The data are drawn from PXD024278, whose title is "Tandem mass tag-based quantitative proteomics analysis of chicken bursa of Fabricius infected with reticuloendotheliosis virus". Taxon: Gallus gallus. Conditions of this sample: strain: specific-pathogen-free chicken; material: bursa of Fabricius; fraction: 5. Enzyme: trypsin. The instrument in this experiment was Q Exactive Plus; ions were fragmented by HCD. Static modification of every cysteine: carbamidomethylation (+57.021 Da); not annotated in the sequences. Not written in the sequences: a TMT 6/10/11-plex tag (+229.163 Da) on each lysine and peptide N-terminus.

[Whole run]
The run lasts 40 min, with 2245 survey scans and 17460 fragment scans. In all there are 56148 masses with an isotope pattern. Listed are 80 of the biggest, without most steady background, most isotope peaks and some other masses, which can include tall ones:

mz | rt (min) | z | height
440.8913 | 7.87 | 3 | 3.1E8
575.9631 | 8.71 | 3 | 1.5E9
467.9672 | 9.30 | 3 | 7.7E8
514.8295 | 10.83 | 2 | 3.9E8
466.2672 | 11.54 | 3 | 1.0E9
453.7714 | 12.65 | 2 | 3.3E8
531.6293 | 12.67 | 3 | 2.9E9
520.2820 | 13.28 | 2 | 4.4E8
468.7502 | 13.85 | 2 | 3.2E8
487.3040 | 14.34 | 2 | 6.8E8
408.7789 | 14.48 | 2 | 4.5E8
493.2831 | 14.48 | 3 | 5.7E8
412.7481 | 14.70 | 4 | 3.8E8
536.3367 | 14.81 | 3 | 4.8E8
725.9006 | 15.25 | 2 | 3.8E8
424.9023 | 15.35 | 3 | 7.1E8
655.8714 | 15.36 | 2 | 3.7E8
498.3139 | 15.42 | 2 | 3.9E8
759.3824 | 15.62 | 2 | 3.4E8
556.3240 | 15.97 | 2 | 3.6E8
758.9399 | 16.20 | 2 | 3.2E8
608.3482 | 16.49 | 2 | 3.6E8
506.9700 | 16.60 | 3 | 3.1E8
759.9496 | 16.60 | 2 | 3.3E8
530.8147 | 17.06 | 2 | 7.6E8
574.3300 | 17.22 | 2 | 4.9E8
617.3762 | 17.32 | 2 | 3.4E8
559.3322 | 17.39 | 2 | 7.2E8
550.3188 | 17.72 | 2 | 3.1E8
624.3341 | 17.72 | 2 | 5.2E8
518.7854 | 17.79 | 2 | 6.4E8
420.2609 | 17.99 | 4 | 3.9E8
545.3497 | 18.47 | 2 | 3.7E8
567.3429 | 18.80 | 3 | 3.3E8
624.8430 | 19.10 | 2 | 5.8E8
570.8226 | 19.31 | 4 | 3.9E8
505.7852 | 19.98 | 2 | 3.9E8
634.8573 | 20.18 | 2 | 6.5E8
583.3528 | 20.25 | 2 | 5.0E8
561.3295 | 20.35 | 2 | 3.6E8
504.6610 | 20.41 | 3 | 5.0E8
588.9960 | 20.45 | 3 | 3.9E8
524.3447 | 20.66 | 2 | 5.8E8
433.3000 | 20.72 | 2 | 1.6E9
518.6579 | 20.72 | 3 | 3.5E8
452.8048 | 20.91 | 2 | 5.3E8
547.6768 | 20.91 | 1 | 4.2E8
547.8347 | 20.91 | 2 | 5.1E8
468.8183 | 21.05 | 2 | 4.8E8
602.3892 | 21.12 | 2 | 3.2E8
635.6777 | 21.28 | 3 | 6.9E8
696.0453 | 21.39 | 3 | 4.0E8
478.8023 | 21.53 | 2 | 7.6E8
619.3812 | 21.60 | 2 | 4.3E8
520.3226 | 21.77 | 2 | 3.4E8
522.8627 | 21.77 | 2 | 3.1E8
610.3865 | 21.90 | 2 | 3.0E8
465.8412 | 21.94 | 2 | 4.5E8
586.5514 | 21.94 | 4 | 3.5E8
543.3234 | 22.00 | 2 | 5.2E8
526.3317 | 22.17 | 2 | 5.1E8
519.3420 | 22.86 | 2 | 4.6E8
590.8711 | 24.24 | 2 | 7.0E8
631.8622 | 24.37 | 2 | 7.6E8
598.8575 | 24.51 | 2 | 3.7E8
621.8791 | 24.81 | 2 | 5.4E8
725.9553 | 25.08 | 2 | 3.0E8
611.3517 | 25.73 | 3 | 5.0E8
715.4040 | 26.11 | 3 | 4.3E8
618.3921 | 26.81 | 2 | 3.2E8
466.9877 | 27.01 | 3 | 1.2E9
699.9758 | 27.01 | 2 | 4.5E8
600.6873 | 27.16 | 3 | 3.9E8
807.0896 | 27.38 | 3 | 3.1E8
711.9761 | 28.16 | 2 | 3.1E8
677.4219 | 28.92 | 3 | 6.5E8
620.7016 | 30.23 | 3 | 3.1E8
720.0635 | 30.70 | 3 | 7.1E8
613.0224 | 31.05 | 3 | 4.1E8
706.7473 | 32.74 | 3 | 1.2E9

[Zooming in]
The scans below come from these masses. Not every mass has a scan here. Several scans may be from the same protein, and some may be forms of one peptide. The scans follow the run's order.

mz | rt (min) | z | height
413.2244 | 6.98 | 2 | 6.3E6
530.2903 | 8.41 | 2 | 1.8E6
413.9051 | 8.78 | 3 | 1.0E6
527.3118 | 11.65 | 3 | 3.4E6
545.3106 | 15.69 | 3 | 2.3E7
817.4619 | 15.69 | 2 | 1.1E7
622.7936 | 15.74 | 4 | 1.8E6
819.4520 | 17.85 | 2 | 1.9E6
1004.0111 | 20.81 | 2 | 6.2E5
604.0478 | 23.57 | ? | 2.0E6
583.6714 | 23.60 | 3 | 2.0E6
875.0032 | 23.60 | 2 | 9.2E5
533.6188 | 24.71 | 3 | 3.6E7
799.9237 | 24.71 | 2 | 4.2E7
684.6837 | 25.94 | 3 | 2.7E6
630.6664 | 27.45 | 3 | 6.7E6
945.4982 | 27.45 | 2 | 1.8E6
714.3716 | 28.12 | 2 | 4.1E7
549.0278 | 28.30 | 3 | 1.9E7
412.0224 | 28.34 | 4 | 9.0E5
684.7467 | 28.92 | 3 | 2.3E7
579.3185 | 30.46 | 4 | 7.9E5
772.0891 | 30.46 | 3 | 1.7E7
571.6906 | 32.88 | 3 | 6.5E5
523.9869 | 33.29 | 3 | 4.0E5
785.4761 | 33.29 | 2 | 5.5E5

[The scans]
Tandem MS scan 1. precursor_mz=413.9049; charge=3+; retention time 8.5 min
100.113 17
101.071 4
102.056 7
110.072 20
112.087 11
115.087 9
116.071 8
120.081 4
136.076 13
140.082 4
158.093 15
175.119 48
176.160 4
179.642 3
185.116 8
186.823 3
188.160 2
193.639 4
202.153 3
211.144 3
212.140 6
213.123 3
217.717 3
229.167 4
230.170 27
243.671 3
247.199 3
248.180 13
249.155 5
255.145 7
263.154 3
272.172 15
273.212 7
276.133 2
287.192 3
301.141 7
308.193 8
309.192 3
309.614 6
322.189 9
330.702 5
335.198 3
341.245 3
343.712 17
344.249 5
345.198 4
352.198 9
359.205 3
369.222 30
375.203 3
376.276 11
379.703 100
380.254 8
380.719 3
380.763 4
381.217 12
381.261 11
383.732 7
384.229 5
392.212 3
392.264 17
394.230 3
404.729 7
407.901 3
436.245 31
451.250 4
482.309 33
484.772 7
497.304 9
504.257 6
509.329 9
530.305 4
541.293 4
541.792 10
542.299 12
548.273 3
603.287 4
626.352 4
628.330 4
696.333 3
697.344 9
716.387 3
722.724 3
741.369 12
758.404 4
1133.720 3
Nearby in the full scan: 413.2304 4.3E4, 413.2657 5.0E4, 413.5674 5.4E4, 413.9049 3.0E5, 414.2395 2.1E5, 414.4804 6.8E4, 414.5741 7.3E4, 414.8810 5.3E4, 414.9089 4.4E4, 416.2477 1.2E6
Interpreted peaks:
101.07 → imm(Q)
102.06 → imm(E)
112.09 → imm(R-NH3)
158.09 → y1-NH3
175.12 → y1
185.12 → y3^2+
193.64 → b1^2+
211.14 → int LP
230.17 → cleaved tag
249.16 → b2-NH3^2+
255.15 → y2-NH3
272.17 → y2
322.19 → b3^2+
352.20 → y3-NH3
369.22 → y3
379.70 → b4^2+
407.90 → prec-H2O^3+
436.25 → b5^2+
482.31 → y4
484.77 → b6^2+
497.30 → b2-NH3
626.35 → b3-NH3
741.37 → b4-NH3
758.40 → b4
Best match: RQEDLPPR
Est. probability: 99%
From: Acyl-CoA thioesterase 9 (ACOT9, A0A8V0XCS8)

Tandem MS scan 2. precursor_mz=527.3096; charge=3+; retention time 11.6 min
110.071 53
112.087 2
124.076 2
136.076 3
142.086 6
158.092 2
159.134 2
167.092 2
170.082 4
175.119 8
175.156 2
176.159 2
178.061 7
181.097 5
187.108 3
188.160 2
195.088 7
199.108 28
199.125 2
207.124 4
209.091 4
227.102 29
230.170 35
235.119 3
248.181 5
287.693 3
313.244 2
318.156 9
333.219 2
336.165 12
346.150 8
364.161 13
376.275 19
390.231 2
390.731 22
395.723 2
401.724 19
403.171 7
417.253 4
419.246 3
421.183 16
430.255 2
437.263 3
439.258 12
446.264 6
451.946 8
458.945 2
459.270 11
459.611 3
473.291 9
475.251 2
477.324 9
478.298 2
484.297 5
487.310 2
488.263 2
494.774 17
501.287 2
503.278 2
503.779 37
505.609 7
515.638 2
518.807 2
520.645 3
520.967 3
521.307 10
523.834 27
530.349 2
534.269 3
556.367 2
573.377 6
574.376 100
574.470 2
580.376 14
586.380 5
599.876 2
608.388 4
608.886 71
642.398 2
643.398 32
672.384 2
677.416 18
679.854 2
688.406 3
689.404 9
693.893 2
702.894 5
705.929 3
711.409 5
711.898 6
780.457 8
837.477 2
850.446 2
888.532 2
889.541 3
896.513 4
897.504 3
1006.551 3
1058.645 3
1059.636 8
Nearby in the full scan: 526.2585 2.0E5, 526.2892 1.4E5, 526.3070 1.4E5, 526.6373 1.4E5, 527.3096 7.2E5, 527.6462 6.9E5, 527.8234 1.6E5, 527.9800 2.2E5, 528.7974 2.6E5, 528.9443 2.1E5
Interpreted peaks: none made
Best match: none found

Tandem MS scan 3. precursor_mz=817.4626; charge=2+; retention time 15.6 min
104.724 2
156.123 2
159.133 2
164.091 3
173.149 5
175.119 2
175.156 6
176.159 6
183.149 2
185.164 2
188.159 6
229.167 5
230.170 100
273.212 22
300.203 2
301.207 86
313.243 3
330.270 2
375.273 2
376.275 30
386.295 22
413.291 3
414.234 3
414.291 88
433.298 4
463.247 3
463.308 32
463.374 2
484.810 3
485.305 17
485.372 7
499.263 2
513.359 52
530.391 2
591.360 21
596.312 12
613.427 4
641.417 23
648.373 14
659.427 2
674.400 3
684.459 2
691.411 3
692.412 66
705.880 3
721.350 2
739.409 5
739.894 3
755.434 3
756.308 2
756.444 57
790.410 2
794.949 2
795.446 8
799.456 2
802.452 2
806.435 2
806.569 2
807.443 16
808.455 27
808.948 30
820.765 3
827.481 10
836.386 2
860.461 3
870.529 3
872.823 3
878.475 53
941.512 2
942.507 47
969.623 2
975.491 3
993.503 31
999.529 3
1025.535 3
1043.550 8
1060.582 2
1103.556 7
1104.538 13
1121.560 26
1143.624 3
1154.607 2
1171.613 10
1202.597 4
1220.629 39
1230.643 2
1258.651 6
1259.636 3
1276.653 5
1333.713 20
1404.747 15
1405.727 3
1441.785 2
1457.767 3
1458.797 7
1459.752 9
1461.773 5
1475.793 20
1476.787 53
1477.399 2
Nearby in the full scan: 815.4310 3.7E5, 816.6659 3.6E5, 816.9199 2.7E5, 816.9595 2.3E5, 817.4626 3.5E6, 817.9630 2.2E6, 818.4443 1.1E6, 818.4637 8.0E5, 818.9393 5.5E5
Interpreted peaks:
230.17 → cleaved tag
273.21 → a1
301.21 → b1
376.28 → y1
386.30 → a2
414.29 → b2
463.31 → y2
513.36 → b3
591.36 → y3
613.43 → a4
641.42 → b4
674.40 → y4-H2O
692.41 → y4
756.44 → b5
790.41 → y5-NH3
807.44 → y5
808.46 → prec-H2O^2+
808.95 → prec-NH3^2+
827.48 → b6
860.46 → y6-H2O
878.48 → y6
942.51 → b7
975.49 → y7-H2O
993.50 → y7
1025.54 → b8-H2O
1043.55 → b8
1103.56 → y8-H2O
1104.54 → y8-NH3
1121.56 → y8
1143.62 → a9
1171.61 → b9
1220.63 → y9
1230.64 → a10
1258.65 → b10
1333.71 → y10
Best match: AIVQDADTQSK
Est. probability: 99%
From: Dynactin subunit 2 (DCTN2, Q9PTG6)

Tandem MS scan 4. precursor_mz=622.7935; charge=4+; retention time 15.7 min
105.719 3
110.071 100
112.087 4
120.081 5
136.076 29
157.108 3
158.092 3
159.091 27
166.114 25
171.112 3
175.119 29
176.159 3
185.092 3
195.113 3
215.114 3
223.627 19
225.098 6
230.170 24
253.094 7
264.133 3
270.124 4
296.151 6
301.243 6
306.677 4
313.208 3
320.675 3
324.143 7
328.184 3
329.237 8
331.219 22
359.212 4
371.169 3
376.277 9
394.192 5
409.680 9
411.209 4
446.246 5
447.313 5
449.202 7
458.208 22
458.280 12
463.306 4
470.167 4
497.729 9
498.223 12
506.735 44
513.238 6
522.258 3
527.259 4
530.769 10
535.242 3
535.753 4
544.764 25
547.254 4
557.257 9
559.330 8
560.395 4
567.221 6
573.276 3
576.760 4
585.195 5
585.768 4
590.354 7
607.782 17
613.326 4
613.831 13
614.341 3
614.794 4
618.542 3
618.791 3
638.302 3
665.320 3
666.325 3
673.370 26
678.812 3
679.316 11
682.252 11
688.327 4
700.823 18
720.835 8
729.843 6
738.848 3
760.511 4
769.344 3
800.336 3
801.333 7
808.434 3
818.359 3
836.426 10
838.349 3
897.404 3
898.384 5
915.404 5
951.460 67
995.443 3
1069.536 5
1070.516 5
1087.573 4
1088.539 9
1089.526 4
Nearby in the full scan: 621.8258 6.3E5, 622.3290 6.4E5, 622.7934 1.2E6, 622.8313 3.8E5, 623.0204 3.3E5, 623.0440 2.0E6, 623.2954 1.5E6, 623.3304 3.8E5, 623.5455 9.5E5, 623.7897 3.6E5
Interpreted peaks:
110.07 → imm(H)
112.09 → imm(R-NH3)
136.08 → imm(Y)
157.11 → y1-H2O
158.09 → y1-NH3
159.09 → imm(W)
166.11 → y2^2+
175.12 → y1
195.11 → int PP
215.11 → y3-NH3^2+
223.63 → y3^2+
225.10 → int DH-CO
230.17 → cleaved tag
253.09 → int DH
296.15 → int HW-CO
301.24 → a1
313.21 → y2-H2O
324.14 → int HW
329.24 → b1
331.22 → y2
409.68 → y6^2+
446.25 → y3
449.20 → y7-H2O^2+
458.21 → y7^2+
458.28 → b2
470.17 → int PPCD
497.73 → y8-H2O^2+
498.22 → y8-NH3^2+
506.74 → y8^2+
513.24 → y12^3+
535.75 → b7-H2O^2+
544.76 → b7^2+
557.26 → y9^2+
559.33 → b3
567.22 → int PPPCD
585.20 → int PPCDD
607.78 → y10^2+
618.54 → prec-NH3^4+
618.79 → prec-NH3^4+ isotope
673.37 → b4
679.32 → b9-H2O^2+
682.25 → int PPPCDD
688.33 → b9^2+
700.82 → y11^2+
729.84 → b10-H2O^2+
738.85 → b10^2+
769.34 → y12^2+
800.34 → y6-H2O
801.33 → y6-NH3
808.43 → a5
818.36 → y6
836.43 → b5
897.40 → y7-H2O
898.38 → y7-NH3
915.40 → y7
951.46 → b6
995.44 → y8-NH3
1070.52 → b7-H2O
Best match: VETNYDHWTTPPPCDDRR
Est. probability: 99%
From: N-acylethanolamine-hydrolyzing acid amidase (NAAA, F1NCS3)

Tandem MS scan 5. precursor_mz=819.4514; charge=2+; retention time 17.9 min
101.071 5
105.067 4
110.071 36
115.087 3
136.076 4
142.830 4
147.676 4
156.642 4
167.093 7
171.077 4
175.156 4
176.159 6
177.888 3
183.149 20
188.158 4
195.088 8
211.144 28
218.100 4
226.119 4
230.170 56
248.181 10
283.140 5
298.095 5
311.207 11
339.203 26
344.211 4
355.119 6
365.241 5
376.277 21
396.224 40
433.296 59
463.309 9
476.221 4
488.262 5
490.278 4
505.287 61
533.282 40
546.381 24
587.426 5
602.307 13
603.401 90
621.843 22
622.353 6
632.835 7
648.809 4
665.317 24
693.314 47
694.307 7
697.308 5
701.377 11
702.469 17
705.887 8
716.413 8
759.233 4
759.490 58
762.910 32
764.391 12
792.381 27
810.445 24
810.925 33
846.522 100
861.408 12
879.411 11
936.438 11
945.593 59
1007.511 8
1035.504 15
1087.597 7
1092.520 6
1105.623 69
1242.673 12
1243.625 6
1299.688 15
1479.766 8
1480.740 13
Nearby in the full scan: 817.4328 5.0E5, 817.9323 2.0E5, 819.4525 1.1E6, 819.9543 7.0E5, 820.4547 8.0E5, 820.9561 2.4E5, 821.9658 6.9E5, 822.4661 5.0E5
Interpreted peaks: none made
Best match: unassigned

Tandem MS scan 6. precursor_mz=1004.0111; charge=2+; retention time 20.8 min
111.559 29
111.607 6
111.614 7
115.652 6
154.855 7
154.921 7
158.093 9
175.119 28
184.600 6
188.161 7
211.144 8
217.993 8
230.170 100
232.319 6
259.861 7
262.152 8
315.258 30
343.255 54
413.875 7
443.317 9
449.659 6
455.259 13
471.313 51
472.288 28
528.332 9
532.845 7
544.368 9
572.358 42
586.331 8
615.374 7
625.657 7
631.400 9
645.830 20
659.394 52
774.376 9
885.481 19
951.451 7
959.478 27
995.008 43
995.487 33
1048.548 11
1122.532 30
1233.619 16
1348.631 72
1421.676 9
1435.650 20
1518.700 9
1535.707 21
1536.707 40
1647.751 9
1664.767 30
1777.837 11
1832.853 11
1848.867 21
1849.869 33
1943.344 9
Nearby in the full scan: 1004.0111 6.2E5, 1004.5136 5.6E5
Interpreted peaks:
158.09 → y1-NH3
175.12 → y1
211.14 → int PI
230.17 → cleaved tag
262.15 → y2
315.26 → a1
343.26 → b1
443.32 → a2
455.26 → y4-NH3
471.31 → b2
472.29 → y4
544.37 → a3
572.36 → b3
586.33 → y5
631.40 → a4
659.39 → b4
885.48 → b6
959.48 → y9
995.01 → prec-H2O^2+
995.49 → prec-NH3^2+
1048.55 → b7
1122.53 → y10
1233.62 → b9
1348.63 → y12
1421.68 → b11
1435.65 → y13
1518.70 → b12-NH3
1536.71 → y14
1647.75 → y15-NH3
1664.77 → y15
Best match: LQTSPEYGQGMNPISR
Est. probability: 99%
From: Double-stranded RNA-binding protein Staufen homolog 1 (STAU1, F1NHD1)

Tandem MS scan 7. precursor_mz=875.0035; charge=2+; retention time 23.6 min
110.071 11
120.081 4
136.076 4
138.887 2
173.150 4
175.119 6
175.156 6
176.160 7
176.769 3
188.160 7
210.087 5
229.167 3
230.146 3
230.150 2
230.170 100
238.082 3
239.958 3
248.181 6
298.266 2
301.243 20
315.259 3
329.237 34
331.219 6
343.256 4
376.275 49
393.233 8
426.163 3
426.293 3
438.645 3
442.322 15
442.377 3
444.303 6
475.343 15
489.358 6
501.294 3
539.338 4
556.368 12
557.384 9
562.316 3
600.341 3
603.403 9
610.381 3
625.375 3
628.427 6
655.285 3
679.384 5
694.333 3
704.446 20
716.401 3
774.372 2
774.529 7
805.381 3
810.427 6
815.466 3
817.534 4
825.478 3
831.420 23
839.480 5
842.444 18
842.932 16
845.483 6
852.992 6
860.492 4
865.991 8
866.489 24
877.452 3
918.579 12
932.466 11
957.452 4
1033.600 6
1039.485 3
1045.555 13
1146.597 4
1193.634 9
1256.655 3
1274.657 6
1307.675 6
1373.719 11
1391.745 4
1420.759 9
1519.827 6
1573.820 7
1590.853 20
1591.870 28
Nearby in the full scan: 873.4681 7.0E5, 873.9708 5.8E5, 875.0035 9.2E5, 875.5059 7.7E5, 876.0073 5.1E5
Interpreted peaks:
230.17 → cleaved tag
301.24 → a1
329.24 → b1
376.28 → y1
442.32 → b2
475.34 → y2
539.34 → b3-NH3
556.37 → b3
603.40 → y3
704.45 → y4
716.40 → b4
817.53 → y5
831.42 → b5
865.99 → prec-H2O^2+
866.49 → prec-NH3^2+
918.58 → y6
932.47 → b6
1033.60 → y7
1045.56 → b7
1146.60 → b8
1193.63 → y8
1256.66 → b9-H2O
1274.66 → b9
1307.68 → y9
1373.72 → b10
1420.76 → y10
Best match: VLNCDTITQVK
Est. probability: 99%
From: Plexin A1 (PLXNA1, A0A8V0ZNY6)

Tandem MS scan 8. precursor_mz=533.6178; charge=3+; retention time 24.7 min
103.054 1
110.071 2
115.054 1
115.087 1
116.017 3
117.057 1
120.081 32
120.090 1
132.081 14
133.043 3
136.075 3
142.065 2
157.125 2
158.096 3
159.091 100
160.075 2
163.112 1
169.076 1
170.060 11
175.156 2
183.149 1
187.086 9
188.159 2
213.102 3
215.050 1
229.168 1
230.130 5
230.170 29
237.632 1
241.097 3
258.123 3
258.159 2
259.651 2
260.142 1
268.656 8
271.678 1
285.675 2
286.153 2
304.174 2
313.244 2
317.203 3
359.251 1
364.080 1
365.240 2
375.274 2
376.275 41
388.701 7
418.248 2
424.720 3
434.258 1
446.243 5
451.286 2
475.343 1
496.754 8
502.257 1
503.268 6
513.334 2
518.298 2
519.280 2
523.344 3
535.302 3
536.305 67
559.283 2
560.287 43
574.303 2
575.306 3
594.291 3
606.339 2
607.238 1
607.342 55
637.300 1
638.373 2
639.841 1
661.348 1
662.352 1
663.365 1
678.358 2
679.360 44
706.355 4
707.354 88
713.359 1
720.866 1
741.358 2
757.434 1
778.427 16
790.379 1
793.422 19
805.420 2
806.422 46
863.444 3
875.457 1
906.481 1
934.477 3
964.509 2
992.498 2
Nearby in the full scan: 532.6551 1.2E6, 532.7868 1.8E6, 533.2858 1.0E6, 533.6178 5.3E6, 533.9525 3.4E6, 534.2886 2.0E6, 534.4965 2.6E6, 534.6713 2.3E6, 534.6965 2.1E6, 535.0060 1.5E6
Interpreted peaks:
120.08 → imm(F)
133.04 → imm(C(cam))
159.09 → imm(W)
230.13 → int WA-CO
230.17 → cleaved tag
258.12 → int WA
258.16 → int VW-CO
260.14 → y2-NH3^2+
268.66 → y2^2+
286.15 → int VW
304.17 → y3^2+
317.20 → b1
359.25 → y1-NH3
376.28 → y1
388.70 → y4-NH3^2+
418.25 → a2
446.24 → b2
503.27 → b3
518.30 → y2-H2O
519.28 → y2-NH3
536.31 → y2
560.29 → b4
607.34 → y3
679.36 → a5
707.35 → b5
778.43 → a6
793.42 → y4
806.42 → b6
875.46 → y5-NH3
964.51 → a7
992.50 → b7
Best match: SEGGFVWACK
Est. probability: 99%
From: Isocitrate dehydrogenase [NADP] (IDH1, A0A8V0ZPK4)

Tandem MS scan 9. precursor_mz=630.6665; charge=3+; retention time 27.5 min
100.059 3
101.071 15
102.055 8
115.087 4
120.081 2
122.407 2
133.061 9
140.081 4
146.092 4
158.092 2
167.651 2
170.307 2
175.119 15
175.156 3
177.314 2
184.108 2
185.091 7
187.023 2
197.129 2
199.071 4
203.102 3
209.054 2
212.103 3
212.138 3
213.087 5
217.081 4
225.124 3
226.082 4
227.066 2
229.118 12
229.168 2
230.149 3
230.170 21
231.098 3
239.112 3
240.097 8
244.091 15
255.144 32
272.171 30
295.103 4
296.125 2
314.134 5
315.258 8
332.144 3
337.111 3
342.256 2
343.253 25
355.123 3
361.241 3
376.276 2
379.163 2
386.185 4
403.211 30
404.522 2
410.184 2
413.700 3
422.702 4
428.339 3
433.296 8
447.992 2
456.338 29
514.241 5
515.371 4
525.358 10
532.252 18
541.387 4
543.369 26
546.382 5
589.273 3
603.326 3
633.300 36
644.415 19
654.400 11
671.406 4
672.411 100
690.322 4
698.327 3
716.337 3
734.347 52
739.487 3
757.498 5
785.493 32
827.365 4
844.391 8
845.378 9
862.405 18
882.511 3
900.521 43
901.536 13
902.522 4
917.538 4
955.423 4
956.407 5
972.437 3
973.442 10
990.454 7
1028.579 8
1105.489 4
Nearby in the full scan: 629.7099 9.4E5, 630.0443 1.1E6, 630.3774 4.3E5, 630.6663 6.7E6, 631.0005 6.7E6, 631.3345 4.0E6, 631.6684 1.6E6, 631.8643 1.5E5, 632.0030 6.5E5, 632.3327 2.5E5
Interpreted peaks:
101.07 → imm(Q)
102.06 → imm(E)
158.09 → y1-NH3
175.12 → y1
185.09 → int TT-H2O
199.07 → int SE-H2O
203.10 → int TT
213.09 → int TE-H2O
217.08 → int SE
229.12 → int LD
230.17 → cleaved tag
231.10 → int TE
244.09 → int DQ
255.14 → y2-NH3
272.17 → y2
314.13 → int TTE-H2O
315.26 → a1
332.14 → int TTE
343.25 → b1
386.19 → y3-NH3
403.21 → y3
422.70 → y7-H2O^2+
428.34 → a2
456.34 → b2
514.24 → y4-H2O
515.37 → a3
525.36 → b3-H2O
532.25 → y4
543.37 → b3
633.30 → y5
644.42 → a4
654.40 → b4-H2O
672.41 → b4
716.34 → y6-H2O
734.35 → y6
757.50 → a5
785.49 → b5
844.39 → y7-H2O
845.38 → y7-NH3
862.41 → y7
882.51 → b6-H2O
900.52 → b6
973.44 → y8-NH3
990.45 → y8
1028.58 → b7
1105.49 → y9
Best match: LLSELDQQTTEMPR
Est. probability: 99%
From: Double-stranded RNA-binding protein Staufen homolog 1 (STAU1, F1NHD1)

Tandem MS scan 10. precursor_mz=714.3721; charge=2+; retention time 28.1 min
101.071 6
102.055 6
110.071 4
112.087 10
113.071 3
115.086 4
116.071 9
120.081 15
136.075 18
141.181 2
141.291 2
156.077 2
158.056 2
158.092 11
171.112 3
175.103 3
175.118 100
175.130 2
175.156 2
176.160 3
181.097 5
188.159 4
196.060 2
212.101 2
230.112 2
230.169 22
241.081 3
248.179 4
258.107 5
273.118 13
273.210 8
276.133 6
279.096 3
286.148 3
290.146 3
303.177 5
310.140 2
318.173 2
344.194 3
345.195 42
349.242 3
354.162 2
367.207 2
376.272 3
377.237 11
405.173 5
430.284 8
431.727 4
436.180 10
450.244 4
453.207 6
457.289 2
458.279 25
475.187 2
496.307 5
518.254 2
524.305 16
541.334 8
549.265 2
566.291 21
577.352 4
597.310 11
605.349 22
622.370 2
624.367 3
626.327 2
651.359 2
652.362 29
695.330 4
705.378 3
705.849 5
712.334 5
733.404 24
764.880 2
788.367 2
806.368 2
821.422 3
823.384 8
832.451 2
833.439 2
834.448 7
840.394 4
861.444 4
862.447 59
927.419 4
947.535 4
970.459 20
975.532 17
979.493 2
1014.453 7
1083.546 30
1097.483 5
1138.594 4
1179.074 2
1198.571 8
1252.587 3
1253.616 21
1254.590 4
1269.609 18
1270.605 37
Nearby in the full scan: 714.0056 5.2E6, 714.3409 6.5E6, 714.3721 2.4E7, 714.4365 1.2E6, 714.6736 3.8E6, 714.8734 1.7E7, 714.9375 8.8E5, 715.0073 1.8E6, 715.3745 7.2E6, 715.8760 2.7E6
Interpreted peaks:
101.07 → imm(Q)
102.06 → imm(E)
112.09 → imm(R-NH3)
120.08 → imm(F)
136.08 → imm(Y)
158.09 → y1-NH3
175.12 → y1
230.11 → int QE-CO
230.17 → cleaved tag
258.11 → int QE
273.12 → y2-NH3
276.13 → int FQ
279.10 → int YD
290.15 → y2
345.20 → b1
405.17 → int FQE
430.28 → a2
436.18 → y3-NH3
453.21 → y3
458.28 → b2
549.27 → y4-NH3
566.29 → y4
577.35 → a3
605.35 → b3
695.33 → y5
705.85 → prec-NH3^2+
733.40 → b4
806.37 → y6-NH3
823.38 → y6
834.45 → a5
862.45 → b5
947.54 → a6
970.46 → y7
975.53 → b6
1083.55 → y8
1138.59 → b7
1253.62 → b8
Best match: DIFQEIYDR
Est. probability: 99%
From: Isocitrate dehydrogenase [NADP] (IDH1, A0A8V0ZPK4)
Likely interfering peptide: FFQPTEM[+15.9949]SSQDFFQR/3 at m/z 714.01, with y2 303.18, y3 450.24, b2 524.31, y4 597.31, b3 652.36, y5 712.33, y6 840.39, y8 1014.45

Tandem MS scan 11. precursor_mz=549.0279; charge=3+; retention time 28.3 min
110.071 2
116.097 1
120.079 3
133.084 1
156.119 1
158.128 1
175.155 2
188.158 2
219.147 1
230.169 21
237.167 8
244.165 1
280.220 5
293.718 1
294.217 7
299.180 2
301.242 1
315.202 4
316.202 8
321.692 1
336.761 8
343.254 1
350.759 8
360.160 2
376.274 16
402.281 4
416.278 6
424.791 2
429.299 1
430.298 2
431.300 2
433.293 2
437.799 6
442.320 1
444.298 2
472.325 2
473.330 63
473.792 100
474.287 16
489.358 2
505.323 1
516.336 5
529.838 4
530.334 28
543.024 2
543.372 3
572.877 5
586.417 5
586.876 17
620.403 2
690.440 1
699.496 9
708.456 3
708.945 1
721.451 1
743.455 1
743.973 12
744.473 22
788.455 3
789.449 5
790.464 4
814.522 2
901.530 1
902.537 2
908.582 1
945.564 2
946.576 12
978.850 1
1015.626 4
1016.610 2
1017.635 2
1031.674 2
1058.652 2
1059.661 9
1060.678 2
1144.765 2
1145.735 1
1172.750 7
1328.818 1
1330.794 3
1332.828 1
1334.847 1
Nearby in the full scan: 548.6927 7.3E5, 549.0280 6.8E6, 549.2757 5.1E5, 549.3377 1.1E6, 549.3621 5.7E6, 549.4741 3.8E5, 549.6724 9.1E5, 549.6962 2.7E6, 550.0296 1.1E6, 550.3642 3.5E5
Interpreted peaks:
230.17 → cleaved tag
237.17 → y2^2+
294.22 → b1^2+
350.76 → b2^2+
360.16 → int LMD
376.27 → y1
416.28 → b3^2+
473.33 → y2
473.79 → b4^2+
530.33 → b5^2+
543.02 → prec-H2O^3+
586.42 → y3
586.88 → b6^2+
699.50 → y4
814.52 → y5
945.56 → y6
946.58 → b4
1058.65 → y7
1059.66 → b5
1172.75 → b6
Best match: KLMDLLPK
Est. probability: 99%
From: Cleavage and polyadenylation specificity factor subunit 6 (CPSF6, Q5ZL34)

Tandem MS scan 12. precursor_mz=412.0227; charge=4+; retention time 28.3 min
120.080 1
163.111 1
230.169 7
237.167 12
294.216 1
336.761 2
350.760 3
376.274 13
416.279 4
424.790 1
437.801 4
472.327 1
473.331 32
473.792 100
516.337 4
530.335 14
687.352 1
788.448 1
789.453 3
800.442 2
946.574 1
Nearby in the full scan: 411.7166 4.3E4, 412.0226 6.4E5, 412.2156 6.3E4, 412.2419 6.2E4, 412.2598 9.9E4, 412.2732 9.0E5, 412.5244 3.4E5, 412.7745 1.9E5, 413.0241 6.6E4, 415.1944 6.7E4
The same neutral mass as scan 11, in a different charge state and at about the same time. The peaks in common include scan 11's b2^2+, b3^2+, b4, b4^2+, b5^2+, y1, y2 and y2^2+.
Interpreted peaks:
230.17 → cleaved tag
237.17 → y2^2+
294.22 → b1^2+
350.76 → b2^2+
376.27 → y1
416.28 → b3^2+
473.33 → y2
473.79 → b4^2+
530.34 → b5^2+
946.57 → b4
Best match: KLMDLLPK
Est. probability: 99%
From: Cleavage and polyadenylation specificity factor subunit 6 (CPSF6, Q5ZL34)

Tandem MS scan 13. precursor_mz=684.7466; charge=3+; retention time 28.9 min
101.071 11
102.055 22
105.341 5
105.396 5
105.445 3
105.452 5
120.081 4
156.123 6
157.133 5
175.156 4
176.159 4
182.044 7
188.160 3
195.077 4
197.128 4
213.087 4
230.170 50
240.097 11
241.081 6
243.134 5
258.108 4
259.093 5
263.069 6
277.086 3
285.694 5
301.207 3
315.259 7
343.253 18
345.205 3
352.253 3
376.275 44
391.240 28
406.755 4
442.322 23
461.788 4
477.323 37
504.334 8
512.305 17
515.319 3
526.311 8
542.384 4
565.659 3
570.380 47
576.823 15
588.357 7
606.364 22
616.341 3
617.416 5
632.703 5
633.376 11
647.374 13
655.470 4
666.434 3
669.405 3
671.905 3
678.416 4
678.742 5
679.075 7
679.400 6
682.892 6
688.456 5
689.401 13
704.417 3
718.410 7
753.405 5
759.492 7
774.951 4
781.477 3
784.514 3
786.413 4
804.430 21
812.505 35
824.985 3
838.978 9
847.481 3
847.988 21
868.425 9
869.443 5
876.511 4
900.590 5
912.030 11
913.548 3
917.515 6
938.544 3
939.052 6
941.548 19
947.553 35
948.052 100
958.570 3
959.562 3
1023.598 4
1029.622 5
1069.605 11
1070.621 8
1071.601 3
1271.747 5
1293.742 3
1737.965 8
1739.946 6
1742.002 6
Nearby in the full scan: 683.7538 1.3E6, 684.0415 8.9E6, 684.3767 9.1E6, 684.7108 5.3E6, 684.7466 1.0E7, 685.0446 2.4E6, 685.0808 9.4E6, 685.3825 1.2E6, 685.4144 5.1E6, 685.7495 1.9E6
Interpreted peaks: none made
Best match: no peptide assigned

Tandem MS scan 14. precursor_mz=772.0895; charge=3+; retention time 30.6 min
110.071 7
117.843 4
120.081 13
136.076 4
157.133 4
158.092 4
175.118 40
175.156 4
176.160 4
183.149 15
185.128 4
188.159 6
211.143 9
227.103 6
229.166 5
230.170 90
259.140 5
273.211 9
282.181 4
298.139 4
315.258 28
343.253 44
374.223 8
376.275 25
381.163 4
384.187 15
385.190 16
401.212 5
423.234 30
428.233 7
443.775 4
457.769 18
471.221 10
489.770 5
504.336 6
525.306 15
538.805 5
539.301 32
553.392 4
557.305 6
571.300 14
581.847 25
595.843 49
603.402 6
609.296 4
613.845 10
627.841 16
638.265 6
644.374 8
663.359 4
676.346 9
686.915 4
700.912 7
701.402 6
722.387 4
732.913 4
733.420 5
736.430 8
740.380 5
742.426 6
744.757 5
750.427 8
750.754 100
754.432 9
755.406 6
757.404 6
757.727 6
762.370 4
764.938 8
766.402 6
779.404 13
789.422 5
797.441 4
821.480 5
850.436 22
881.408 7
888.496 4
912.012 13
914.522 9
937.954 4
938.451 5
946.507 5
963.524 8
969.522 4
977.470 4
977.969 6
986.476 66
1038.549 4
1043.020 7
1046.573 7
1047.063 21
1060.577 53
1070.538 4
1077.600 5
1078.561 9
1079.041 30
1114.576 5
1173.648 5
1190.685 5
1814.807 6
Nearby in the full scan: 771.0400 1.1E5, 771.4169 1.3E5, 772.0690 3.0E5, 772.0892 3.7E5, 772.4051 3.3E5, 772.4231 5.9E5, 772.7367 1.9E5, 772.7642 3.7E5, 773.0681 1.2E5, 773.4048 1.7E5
Interpreted peaks:
120.08 → imm(F)
136.08 → imm(Y)
158.09 → y1-NH3
175.12 → y1
230.17 → cleaved tag
259.14 → y2-NH3
282.18 → int PIA
423.23 → y3
428.23 → b2-CH4SO
489.77 → b4^2+
571.30 → b5^2+
609.30 → y5
627.84 → b6^2+
722.39 → y6
732.91 → b8^2+
733.42 → b8^2+ isotope
750.75 → prec-CH4SO^3+
762.37 → y7-NH3
766.40 → prec-NH3^3+
779.40 → y7
821.48 → a3
850.44 → y8
912.01 → y14^2+
946.51 → b13^2+
963.52 → y9
969.52 → y15^2+
1060.58 → y10
1077.60 → b5-CH4SO
1173.65 → y11
1190.69 → b6-CH4SO
Best match: M[+15.9949]DKEYLPIAGLADFTR
Est. probability: 99%
From: Aspartate aminotransferase, mitochondrial (GOT2, P00508)

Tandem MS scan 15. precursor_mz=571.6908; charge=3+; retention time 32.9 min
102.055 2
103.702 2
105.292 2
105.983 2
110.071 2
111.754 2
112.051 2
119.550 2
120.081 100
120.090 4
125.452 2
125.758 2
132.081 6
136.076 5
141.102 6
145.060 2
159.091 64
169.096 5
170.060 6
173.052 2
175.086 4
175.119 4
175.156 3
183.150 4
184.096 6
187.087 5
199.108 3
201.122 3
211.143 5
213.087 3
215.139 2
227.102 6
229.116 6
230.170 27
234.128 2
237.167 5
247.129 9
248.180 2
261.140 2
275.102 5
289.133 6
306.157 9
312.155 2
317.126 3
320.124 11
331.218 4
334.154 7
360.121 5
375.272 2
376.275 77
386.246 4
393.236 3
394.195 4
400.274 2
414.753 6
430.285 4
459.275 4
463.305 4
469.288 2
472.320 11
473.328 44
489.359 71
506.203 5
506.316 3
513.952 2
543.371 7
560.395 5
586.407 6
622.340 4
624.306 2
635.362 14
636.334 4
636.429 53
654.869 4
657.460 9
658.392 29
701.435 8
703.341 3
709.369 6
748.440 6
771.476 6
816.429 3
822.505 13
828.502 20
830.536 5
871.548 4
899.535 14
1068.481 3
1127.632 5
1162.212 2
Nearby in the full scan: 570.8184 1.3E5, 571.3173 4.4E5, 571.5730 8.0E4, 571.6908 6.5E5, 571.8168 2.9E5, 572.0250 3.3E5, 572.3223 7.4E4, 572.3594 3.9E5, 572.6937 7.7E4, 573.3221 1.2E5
Interpreted peaks:
230.17 → cleaved tag
237.17 → y2^2+
331.22 → b1
376.28 → y1
430.29 → b2
473.33 → y2
543.37 → b3
586.41 → y3
658.39 → b4
701.44 → y4
771.48 → b5
828.50 → b6
871.55 → a7
899.54 → b7
1127.63 → b9
Best match: TVLDLGAIDLPK
Est. probability: 99%
From: Family with sequence similarity 135 member A (FAM135A, A0A8V0X9L1)

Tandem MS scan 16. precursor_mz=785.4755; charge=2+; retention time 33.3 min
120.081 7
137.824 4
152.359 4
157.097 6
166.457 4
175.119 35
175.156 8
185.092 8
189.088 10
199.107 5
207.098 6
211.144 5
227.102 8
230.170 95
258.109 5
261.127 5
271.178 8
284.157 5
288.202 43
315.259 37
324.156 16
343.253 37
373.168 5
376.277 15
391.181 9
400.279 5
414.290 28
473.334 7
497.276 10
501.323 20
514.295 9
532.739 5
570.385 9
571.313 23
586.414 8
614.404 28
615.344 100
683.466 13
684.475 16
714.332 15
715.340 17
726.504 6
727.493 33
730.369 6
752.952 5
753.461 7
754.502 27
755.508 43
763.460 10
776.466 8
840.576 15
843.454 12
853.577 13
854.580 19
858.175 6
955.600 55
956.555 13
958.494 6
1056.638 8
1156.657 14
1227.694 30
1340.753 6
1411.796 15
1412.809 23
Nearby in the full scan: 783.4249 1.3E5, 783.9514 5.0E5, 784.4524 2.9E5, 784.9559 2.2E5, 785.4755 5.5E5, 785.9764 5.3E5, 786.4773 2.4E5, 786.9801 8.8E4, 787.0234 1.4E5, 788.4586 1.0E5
Interpreted peaks:
175.12 → y1
199.11 → int TP
227.10 → int PE
230.17 → cleaved tag
271.18 → y2-NH3
288.20 → y2
315.26 → a1
343.25 → b1
414.29 → b2
473.33 → a3
497.28 → y4-NH3
501.32 → b3
514.30 → y4
586.41 → a4
614.40 → b4
615.34 → y5
727.49 → b5
730.37 → y6
776.47 → prec-H2O^2+
840.58 → b6
843.45 → y7
955.60 → b7
1056.64 → b8
1156.66 → y10
1227.69 → y11
Best match: IASLILN[+0.9840]TPELR
Est. probability: 99%
From: Aspartate aminotransferase, mitochondrial (GOT2, P00508)

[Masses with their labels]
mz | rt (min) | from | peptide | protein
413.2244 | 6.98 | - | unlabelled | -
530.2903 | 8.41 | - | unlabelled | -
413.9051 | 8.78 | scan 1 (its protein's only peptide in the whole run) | RQEDLPPR | ACOT9 (rests on one peptide)
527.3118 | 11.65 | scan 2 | unlabelled | -
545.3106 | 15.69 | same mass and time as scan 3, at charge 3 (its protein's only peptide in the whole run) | AIVQDADTQSK | DCTN2 (rests on one peptide)
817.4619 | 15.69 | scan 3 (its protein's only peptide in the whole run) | AIVQDADTQSK | DCTN2 (rests on one peptide)
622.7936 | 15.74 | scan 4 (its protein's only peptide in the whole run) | VETNYDHWTTPPPCDDRR | NAAA (rests on one peptide)
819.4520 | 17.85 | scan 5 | unlabelled | -
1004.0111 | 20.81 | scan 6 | LQTSPEYGQGMNPISR | STAU1
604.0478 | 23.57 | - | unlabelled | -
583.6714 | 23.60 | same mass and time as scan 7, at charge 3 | VLNCDTITQVK | PLXNA1
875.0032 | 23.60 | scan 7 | VLNCDTITQVK | PLXNA1
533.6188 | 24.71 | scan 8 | SEGGFVWACK | IDH1
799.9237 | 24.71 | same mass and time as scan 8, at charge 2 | SEGGFVWACK | IDH1
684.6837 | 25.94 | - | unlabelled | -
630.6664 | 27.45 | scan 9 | LLSELDQQTTEMPR | STAU1
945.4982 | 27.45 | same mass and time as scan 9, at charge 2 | LLSELDQQTTEMPR | STAU1
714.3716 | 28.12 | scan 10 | DIFQEIYDR | IDH1
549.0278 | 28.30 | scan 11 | KLMDLLPK | CPSF6
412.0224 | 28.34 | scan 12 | KLMDLLPK | CPSF6
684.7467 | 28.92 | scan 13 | unlabelled | -
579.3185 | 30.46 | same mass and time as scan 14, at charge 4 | M[+15.9949]DKEYLPIAGLADFTR | GOT2
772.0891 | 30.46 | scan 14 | M[+15.9949]DKEYLPIAGLADFTR | GOT2
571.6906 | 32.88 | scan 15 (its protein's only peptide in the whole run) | TVLDLGAIDLPK | FAM135A (rests on one peptide)
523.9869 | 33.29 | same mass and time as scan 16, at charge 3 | IASLILN[+0.9840]TPELR | GOT2
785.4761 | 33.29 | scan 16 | IASLILN[+0.9840]TPELR | GOT2

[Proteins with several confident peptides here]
- Scans 6 and 9: 2 peptides of Double-stranded RNA-binding protein Staufen homolog 1 (STAU1, F1NHD1). These scans cover residues 365-380 and 641-654 of its 690 residues.
- Scans 8 and 10: 2 peptides of Isocitrate dehydrogenase [NADP] (IDH1, A0A8V0ZPK4). These scans cover residues 254-262 and 290-299 of its 444 residues.
- Scans 14 and 16: 2 peptides of Aspartate aminotransferase, mitochondrial (GOT2, P00508). These scans cover residues 85-100 and 319-330 of its 423 residues.